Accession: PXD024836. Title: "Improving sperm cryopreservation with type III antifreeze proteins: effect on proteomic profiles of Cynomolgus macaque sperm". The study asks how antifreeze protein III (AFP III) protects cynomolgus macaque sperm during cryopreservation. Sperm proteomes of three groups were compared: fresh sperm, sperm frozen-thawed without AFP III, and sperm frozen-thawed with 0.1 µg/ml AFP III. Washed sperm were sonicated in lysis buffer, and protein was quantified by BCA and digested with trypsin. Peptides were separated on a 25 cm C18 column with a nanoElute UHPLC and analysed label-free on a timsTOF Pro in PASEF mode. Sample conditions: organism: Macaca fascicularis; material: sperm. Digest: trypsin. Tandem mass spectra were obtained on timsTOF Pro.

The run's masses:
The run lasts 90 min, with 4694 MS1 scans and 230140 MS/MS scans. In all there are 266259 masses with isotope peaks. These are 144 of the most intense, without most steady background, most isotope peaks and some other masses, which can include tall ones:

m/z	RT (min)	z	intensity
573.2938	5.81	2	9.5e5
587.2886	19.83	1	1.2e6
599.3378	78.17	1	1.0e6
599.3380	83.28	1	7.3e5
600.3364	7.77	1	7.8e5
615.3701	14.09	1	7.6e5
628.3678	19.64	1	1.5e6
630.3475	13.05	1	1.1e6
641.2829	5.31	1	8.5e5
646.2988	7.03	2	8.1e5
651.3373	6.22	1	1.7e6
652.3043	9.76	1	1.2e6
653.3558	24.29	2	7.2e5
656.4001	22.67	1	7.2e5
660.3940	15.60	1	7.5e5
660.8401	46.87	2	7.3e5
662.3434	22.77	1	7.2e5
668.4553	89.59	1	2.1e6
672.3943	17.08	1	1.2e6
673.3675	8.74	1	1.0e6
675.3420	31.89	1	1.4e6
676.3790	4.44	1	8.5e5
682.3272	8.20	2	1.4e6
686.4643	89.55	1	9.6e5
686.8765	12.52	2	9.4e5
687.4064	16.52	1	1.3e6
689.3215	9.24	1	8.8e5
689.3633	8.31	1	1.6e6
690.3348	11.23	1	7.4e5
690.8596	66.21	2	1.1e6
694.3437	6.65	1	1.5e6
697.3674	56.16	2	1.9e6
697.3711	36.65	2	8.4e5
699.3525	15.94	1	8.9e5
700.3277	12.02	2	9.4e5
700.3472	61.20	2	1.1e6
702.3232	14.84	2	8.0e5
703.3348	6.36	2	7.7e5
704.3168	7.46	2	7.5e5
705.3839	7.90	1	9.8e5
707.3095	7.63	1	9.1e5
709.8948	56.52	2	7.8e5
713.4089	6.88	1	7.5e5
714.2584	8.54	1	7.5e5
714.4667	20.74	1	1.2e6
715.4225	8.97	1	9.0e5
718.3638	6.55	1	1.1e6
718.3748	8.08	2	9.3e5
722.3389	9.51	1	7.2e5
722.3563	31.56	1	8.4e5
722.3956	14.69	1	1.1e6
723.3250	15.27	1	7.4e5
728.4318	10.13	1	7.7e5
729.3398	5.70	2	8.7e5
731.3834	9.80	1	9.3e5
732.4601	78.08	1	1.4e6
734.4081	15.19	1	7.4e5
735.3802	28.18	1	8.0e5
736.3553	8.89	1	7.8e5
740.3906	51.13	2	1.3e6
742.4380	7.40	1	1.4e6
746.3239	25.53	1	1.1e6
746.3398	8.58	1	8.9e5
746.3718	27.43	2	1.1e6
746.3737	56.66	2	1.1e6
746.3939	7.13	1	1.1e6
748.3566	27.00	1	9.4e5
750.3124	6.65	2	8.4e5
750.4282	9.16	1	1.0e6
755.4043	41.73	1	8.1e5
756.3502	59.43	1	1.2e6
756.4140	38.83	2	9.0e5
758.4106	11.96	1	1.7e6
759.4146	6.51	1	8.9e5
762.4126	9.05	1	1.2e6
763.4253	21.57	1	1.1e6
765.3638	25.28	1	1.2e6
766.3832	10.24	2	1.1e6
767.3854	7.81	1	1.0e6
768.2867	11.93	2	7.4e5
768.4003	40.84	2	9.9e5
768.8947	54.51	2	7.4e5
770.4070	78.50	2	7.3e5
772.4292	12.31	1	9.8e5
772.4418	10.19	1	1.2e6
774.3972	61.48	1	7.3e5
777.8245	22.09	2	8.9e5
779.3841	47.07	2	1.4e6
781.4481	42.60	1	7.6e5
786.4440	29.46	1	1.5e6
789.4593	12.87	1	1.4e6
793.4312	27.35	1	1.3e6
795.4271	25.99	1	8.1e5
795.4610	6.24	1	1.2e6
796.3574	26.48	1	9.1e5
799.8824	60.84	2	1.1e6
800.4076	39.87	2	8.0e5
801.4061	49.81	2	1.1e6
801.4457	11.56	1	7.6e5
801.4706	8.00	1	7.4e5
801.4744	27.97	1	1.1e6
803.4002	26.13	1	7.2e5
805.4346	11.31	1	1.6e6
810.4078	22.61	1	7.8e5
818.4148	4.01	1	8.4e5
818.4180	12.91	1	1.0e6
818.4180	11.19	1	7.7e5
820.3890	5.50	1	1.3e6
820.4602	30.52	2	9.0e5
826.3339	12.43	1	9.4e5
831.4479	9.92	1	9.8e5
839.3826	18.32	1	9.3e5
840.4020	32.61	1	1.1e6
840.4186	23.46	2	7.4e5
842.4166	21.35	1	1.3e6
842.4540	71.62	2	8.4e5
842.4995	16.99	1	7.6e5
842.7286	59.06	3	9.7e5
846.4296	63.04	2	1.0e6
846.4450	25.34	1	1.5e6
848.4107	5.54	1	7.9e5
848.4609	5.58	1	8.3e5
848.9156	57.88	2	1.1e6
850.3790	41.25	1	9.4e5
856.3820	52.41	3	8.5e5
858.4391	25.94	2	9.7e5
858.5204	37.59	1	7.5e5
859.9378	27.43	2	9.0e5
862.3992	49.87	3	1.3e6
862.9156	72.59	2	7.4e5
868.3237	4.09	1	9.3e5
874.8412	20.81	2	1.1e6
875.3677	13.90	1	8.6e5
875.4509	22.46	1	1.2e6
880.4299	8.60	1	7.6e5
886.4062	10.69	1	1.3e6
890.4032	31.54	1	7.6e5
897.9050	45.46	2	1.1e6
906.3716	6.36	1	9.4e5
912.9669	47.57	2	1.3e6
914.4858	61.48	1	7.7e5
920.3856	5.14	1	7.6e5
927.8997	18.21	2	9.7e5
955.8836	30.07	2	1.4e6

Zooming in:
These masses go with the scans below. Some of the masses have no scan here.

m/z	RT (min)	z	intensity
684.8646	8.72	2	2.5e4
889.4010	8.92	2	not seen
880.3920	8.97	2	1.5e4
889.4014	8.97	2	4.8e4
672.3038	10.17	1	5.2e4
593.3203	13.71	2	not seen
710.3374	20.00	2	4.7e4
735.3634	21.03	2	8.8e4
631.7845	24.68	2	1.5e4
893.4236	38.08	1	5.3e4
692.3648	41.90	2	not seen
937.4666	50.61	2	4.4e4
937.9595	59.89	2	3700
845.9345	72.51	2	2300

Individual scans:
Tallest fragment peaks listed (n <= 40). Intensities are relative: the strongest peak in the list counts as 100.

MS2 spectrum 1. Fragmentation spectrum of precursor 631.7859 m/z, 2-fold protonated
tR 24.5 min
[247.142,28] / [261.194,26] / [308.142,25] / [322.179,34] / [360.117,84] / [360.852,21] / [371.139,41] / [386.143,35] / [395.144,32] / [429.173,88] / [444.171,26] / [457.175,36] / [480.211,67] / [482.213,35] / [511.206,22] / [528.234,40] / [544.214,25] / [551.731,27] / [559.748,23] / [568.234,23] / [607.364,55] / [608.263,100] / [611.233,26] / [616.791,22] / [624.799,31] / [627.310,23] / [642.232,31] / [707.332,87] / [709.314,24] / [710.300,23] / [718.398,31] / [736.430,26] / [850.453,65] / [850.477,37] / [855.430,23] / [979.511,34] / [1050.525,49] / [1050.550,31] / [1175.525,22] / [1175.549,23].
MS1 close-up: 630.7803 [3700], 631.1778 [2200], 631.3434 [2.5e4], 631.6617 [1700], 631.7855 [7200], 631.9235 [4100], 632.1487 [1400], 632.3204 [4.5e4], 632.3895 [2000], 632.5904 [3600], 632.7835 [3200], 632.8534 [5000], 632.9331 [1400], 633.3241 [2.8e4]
Fragment ions: 480.211 [y(4)] | 608.263 [y(5) +Q] | 707.332 [y(6) +V] | 360.117 [b(3) +FN[Ammonia-loss]D] | 457.175 [b(4) +P] | 429.173 [a(4)]
Putative IDs:
#1 FN[Ammonia-loss]DPVVQSDMK (0.65)

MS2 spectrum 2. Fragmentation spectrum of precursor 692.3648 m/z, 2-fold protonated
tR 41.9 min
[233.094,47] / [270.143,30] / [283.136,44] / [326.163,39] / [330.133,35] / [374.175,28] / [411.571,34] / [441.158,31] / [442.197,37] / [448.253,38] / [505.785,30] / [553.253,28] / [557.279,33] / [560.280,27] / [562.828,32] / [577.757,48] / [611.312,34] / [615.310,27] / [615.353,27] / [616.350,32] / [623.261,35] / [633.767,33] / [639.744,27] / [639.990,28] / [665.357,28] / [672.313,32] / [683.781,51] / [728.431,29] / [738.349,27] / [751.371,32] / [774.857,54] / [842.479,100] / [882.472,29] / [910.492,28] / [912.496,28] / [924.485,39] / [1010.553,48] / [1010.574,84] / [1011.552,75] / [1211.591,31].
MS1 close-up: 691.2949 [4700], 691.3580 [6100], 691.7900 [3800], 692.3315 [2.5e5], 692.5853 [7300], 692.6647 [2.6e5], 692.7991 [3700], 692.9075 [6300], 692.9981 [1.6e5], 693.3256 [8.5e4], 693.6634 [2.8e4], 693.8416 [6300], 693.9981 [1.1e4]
Fragment ions: 615.353 [y(5)] | 728.431 [y(6) +L] | 842.479 [y(7) +N] | 1010.574 [y(9) +PA] | 505.785 [y(9)^2] | 374.175 [b(3) +EML] | 882.472 [b(8)] | 1010.553 [b(9) +Q] | 751.371 [b(7)-18] | 233.094 [a(2)] | 283.136 [int PAN]
Putative IDs:
#1 EMLPANLIQAQR (0.99)

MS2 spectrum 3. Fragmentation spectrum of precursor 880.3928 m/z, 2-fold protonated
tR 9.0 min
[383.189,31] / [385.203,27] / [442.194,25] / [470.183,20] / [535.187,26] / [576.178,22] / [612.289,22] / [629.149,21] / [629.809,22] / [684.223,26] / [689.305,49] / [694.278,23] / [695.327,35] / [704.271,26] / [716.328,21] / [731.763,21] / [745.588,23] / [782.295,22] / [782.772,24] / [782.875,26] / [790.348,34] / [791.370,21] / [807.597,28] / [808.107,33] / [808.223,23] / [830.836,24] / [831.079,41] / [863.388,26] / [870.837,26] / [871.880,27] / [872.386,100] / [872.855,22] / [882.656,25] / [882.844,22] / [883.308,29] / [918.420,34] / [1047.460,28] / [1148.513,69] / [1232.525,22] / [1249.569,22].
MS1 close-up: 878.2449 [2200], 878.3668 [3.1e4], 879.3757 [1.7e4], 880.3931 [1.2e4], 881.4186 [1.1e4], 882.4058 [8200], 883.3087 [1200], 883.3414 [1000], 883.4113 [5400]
Fragment ions: 790.348 [y(6)] | 918.420 [y(7) +Q] | 1047.460 [y(8) +E] | 1148.513 [y(9) +T] | 1249.569 [y(10) +T] | 689.305 [y(11)^2 +Q] | 383.189 [b(4)] | 612.289 [b(6) +QT] | 1232.525 [y(10)-17] | 716.328 [y(12)-17^2] | 695.327 [b(7)-18] | 871.880 [prec-17^2]
Putative IDs:
#1 [Glu->pyro-Glu]-ESLAQTTEQQQETER (0.35)

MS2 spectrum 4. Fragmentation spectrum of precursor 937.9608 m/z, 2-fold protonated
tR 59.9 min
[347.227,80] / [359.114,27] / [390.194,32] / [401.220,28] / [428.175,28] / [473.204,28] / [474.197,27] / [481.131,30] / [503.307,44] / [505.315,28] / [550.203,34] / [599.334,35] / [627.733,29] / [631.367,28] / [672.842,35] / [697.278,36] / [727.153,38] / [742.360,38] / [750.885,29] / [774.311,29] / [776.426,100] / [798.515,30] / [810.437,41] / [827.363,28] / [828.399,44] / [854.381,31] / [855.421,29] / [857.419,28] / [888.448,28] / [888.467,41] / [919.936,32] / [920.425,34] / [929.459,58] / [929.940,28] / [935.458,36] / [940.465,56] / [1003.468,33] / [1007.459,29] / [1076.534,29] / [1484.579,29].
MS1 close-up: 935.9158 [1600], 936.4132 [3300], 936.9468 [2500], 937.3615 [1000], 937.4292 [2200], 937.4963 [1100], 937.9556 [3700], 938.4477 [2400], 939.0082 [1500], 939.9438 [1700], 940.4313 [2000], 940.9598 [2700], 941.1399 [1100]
Fragment ions: 347.227 [y(3) +ISK] | 503.307 [y(5) +GV] | 631.367 [y(7) +GA] | 935.458 [y(10) +C[Carbamidomethyl]GS] | 359.114 [b(3) +NEN[Deamidated]] | 940.465 [b(8)] | 697.278 [b(6)-17] | 929.459 [prec-17^2]
Putative IDs:
#1 NEN[Deamidated]LQNLLC[Carbamidomethyl]GSGAGVISK (0.25)
#2 N[Deamidated]ENLQNLLC[Carbamidomethyl]GSGAGVISK (0.15)
The doubt is over which residue is modified.

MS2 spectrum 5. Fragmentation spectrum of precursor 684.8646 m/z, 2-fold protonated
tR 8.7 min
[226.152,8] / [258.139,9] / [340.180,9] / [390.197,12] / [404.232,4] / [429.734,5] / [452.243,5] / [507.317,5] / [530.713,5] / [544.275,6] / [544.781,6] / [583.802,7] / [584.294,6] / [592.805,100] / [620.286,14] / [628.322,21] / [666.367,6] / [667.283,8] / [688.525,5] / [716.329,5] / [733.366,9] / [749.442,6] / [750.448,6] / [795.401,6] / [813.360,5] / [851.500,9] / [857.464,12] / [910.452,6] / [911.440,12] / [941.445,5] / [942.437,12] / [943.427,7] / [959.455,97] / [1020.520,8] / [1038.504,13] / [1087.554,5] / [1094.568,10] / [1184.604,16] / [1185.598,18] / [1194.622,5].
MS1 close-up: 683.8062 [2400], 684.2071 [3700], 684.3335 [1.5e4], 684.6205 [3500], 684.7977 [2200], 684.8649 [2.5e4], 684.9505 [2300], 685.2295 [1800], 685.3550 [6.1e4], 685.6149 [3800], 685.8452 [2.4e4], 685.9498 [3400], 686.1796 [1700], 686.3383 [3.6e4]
Fragment ions: 390.197 [y(3) +DQK] | 620.286 [y(5) +TE] | 733.366 [y(6) +L] | 959.455 [y(8) +PE] | 1087.554 [y(9) +K] | 544.275 [y(9)^2] | 1184.604 [y(10) +P] | 592.805 [y(10)^2] | 628.322 [y(11)^2 +A] | 507.317 [b(5)] | 749.442 [b(7) +EL] | 1094.568 [b(10) +TED] | 258.139 [y(2)-17] | 716.329 [y(6)-17] | 941.445 [y(8)-18] | 942.437 [y(8)-17] | 583.802 [y(10)-18^2] | 584.294 [y(10)-17^2] | 226.152 [int PK] | 340.180 [int PEL] | 452.243 [int PKPE] | 544.781 [y(9)^2 iso1] | 1185.598 [y(10) iso1]
Putative IDs:
#1 LAPKPELTEDQK (0.99)

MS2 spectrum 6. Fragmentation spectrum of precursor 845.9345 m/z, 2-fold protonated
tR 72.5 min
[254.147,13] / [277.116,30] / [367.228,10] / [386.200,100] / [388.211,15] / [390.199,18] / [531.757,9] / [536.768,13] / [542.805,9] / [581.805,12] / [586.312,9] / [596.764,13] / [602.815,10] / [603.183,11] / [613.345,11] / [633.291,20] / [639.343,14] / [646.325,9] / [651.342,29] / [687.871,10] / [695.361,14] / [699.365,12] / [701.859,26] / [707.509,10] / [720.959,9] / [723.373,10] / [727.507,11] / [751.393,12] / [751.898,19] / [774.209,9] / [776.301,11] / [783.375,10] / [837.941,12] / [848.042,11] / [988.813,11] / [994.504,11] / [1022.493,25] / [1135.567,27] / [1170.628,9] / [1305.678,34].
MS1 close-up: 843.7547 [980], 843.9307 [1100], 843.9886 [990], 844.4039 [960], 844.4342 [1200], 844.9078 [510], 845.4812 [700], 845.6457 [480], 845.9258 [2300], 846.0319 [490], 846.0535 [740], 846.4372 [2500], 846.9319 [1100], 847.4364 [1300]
Fragment ions: 386.200 [y(4)] | 602.815 [y(12)^2] | 651.342 [y(13)^2 +P] | 277.116 [b(2) +FE] | 390.199 [b(3) +L] | 1022.493 [b(9)] | 1135.567 [b(10) +L] | 1305.678 [b(12) +GL] | 701.859 [b(13)^2 +P] | 751.393 [b(14)^2 +V] | 699.365 [y(14)-17^2] | 254.147 [int PVG] | 367.228 [int GLPV] | 633.291 [int PSPDHV] | 751.898 [b(14)^2 iso1]
Putative IDs:
#1 FELPSPDHVLGLPVGN (0.99)

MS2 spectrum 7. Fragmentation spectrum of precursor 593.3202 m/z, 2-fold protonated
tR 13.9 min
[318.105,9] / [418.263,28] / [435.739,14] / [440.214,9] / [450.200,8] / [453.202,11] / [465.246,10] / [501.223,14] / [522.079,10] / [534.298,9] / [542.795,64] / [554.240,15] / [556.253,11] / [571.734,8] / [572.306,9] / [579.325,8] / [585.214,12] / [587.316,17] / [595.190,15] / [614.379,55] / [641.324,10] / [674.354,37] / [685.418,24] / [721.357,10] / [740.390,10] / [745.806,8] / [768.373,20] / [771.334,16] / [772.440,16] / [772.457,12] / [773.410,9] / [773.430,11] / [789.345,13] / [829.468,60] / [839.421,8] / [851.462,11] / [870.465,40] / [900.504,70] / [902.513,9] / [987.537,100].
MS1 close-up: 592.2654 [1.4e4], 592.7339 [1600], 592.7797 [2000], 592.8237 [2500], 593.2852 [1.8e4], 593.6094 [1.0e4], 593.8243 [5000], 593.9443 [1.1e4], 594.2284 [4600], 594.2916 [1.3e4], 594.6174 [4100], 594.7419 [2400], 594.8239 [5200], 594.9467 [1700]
Fragment ions: 418.263 [y(4)] | 614.379 [y(6) +PV] | 685.418 [y(7) +A] | 772.457 [y(8) +S] | 829.468 [y(9) +G] | 900.504 [y(10) +A] | 987.537 [y(11) +S] | 542.795 [y(12)^2 +P] | 501.223 [b(6)] | 768.373 [b(9) +APV] | 839.421 [b(10) +A] | 740.390 [a(9)]
Putative IDs:
#1 TPSAGSAPVALSK (0.99)

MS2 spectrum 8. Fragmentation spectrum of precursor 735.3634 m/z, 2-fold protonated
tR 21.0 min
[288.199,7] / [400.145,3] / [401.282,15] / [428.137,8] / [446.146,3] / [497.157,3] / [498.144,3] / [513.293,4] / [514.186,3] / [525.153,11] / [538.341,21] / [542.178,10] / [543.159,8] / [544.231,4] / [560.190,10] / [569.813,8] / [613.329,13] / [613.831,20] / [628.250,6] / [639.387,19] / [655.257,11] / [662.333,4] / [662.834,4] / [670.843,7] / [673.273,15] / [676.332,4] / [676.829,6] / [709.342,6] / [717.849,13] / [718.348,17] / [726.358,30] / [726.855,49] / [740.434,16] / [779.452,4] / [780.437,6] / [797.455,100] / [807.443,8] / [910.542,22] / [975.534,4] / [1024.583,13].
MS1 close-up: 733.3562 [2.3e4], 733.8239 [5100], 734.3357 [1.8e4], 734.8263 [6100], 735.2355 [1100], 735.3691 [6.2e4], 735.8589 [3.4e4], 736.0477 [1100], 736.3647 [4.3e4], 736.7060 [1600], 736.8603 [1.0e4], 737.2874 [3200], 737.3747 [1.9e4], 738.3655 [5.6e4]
Fragment ions: 288.199 [y(2) +LR] | 401.282 [y(3) +L] | 538.341 [y(4) +H] | 639.387 [y(5) +T] | 740.434 [y(6) +T] | 797.455 [y(7) +G] | 910.542 [y(8) +L] | 1024.583 [y(9) +N] | 569.813 [y(10)^2 +N] | 613.329 [y(11)^2 +S] | 670.843 [y(12)^2 +D] | 446.146 [b(4)] | 560.190 [b(5) +N] | 673.273 [b(6) +L] | 779.452 [y(7)-18] | 780.437 [y(7)-17] | 662.333 [y(12)-17^2] | 428.137 [b(4)-18] | 542.178 [b(5)-18] | 543.159 [b(5)-17] | 655.257 [b(6)-18] | 726.358 [prec-18^2] | 726.855 [prec-17^2] | 613.831 [y(11)^2 iso1] | 662.834 [y(12)-17^2 iso1]
Putative IDs:
#1 EDSNNLGTTHLLR (0.99)

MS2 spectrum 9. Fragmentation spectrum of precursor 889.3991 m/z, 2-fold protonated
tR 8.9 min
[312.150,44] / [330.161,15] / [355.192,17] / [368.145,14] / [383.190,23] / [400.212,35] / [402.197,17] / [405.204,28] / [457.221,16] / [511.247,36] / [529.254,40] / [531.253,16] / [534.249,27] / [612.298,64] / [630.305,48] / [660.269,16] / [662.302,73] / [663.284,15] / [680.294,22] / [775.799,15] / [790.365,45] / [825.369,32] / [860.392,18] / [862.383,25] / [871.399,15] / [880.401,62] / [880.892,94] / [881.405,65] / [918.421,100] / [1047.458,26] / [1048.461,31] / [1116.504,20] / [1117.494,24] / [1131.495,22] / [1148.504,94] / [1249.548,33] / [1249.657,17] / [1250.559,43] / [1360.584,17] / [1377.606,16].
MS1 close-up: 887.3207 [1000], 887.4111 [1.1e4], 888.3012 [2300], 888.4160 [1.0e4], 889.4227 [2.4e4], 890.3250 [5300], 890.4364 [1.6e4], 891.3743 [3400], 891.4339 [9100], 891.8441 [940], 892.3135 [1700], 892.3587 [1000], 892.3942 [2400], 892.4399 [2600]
Fragment ions: 405.204 [y(3) +TER] | 534.249 [y(4) +E] | 662.302 [y(5) +Q] | 790.365 [y(6) +Q] | 918.421 [y(7) +Q] | 1047.458 [y(8) +E] | 1148.504 [y(9) +T] | 1249.548 [y(10) +T] | 1377.606 [y(11) +Q] | 330.161 [b(3) +ESL] | 529.254 [b(5) +AQ] | 630.305 [b(6) +T] | 860.392 [b(8) +TE] | 1116.504 [b(10) +QQ] | 1360.584 [y(11)-17] | 680.294 [y(11)-18^2] | 312.150 [b(3)-18] | 383.190 [b(4)-18] | 511.247 [b(5)-18] | 612.298 [b(6)-18] | 880.401 [prec-18^2] | 880.892 [prec-17^2] | 400.212 [int SLAQ] | 1048.461 [y(8) iso1] | 1250.559 [y(10) iso1]
Putative IDs:
#1 ESLAQTTEQQQETER (0.99)

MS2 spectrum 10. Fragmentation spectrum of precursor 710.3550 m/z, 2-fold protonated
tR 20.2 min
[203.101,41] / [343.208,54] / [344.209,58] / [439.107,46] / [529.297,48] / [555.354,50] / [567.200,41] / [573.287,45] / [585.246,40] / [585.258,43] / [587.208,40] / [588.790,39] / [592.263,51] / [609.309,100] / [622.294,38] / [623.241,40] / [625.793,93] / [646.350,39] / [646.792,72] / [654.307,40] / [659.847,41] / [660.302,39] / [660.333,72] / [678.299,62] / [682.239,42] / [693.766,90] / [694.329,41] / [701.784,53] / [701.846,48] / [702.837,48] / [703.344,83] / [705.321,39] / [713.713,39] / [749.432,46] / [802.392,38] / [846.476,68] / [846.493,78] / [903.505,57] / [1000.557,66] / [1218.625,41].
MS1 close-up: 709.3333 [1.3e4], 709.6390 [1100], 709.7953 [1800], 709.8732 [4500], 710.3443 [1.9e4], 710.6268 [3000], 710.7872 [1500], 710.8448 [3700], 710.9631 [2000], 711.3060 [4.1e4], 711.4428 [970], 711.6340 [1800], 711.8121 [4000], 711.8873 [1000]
Fragment ions: 343.208 [y(3) +PAR] | 555.354 [y(5) +LV] | 749.432 [y(7) +GH] | 846.493 [y(8) +P] | 903.505 [y(9) +G] | 1000.557 [y(10) +P] | 529.297 [y(11)^2 +G] | 609.309 [y(12)^2 +C[Carbamidomethyl]] | 659.847 [y(13)^2 +T] | 203.101 [b(2) +TT] | 701.846 [prec-17^2]
Putative IDs:
#1 TTC[Carbamidomethyl]GPGPGHLVPAR (0.99)

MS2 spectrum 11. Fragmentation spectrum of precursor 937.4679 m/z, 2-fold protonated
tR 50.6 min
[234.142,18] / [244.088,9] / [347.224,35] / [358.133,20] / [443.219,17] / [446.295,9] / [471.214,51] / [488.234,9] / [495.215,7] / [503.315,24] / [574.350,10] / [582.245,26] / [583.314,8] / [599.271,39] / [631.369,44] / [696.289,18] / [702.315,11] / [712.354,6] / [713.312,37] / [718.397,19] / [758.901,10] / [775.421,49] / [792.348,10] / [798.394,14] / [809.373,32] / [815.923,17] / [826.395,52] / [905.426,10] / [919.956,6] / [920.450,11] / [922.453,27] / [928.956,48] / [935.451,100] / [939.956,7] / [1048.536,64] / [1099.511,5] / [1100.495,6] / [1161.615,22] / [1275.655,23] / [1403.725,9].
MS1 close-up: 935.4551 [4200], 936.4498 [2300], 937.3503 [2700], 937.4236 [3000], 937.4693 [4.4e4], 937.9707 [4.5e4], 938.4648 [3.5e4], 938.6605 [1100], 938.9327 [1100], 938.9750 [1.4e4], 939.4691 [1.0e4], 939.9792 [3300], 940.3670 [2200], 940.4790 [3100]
Fragment ions: 234.142 [y(2) +SK] | 347.224 [y(3) +I] | 446.295 [y(4) +V] | 503.315 [y(5) +G] | 574.350 [y(6) +A] | 631.369 [y(7) +G] | 718.397 [y(8) +S] | 775.421 [y(9) +G] | 935.451 [y(10) +C[Carbamidomethyl]] | 1048.536 [y(11) +L] | 1161.615 [y(12) +L] | 1275.655 [y(13) +N] | 1403.725 [y(14) +Q] | 758.901 [y(15)^2 +L] | 815.923 [y(16)^2 +N] | 244.088 [b(2) +NE] | 358.133 [b(3) +N] | 471.214 [b(4) +L] | 599.271 [b(5) +Q] | 713.312 [b(6) +N] | 826.395 [b(7) +L] | 1099.511 [b(9) +LC[Carbamidomethyl]] | 582.245 [b(5)-17] | 696.289 [b(6)-17] | 809.373 [b(7)-17] | 922.453 [b(8)-17] | 443.219 [a(4)] | 928.956 [prec-17^2]
Putative IDs:
#1 NENLQNLLC[Carbamidomethyl]GSGAGVISK (0.99)

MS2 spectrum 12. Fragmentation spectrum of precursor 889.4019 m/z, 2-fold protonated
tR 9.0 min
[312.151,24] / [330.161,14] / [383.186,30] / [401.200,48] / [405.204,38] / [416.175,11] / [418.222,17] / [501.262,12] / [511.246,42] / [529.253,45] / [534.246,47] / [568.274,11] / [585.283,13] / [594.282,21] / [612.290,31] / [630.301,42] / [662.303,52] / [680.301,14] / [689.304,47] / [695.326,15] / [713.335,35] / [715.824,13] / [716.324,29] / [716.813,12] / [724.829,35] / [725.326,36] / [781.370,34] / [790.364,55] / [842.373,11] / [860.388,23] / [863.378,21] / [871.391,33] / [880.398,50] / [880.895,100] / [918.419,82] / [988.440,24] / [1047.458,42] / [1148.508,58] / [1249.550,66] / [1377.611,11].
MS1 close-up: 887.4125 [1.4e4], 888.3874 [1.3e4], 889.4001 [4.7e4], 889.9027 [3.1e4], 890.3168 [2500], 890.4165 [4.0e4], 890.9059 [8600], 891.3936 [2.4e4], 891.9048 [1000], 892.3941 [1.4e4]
The same precursor as scan 9 and at about the same time. Recurring here: scan 9's y(4), y(5), y(6), y(7), y(8), y(9), y(10) and y(11).
Fragment ions: 405.204 [y(3) +TER] | 534.246 [y(4) +E] | 662.303 [y(5) +Q] | 790.364 [y(6) +Q] | 918.419 [y(7) +Q] | 1047.458 [y(8) +E] | 1148.508 [y(9) +T] | 1249.550 [y(10) +T] | 1377.611 [y(11) +Q] | 689.304 [y(11)^2] | 724.829 [y(12)^2 +A] | 781.370 [y(13)^2 +L] | 330.161 [b(3) +ESL] | 401.200 [b(4) +A] | 529.253 [b(5) +Q] | 630.301 [b(6) +T] | 860.388 [b(8) +TE] | 988.440 [b(9) +Q] | 680.301 [y(11)-18^2] | 715.824 [y(12)-18^2] | 716.324 [y(12)-17^2] | 312.151 [b(3)-18] | 383.186 [b(4)-18] | 511.246 [b(5)-18] | 612.290 [b(6)-18] | 713.335 [b(7)-18] | 842.373 [b(8)-18] | 501.262 [a(5)] | 880.398 [prec-18^2] | 880.895 [prec-17^2] | 725.326 [y(12)^2 iso1]
Putative IDs:
#1 ESLAQTTEQQQETER (0.99)

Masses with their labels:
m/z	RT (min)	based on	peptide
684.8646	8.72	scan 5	LAPKPELTEDQK
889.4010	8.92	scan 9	ESLAQTTEQQQETER
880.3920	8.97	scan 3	[Glu->pyro-Glu]-ESLAQTTEQQQETER (only a guess)
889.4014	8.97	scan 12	ESLAQTTEQQQETER
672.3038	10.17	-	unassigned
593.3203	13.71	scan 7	TPSAGSAPVALSK
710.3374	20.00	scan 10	TTC[Carbamidomethyl]GPGPGHLVPAR
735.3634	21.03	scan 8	EDSNNLGTTHLLR
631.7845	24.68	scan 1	FN[Ammonia-loss]DPVVQSDMK (uncertain)
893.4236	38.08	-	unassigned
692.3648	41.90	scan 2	EMLPANLIQAQR
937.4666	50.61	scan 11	NENLQNLLC[Carbamidomethyl]GSGAGVISK
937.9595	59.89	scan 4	NEN[Deamidated]LQNLLC[Carbamidomethyl]GSGAGVISK (only a guess)
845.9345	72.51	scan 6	FELPSPDHVLGLPVGN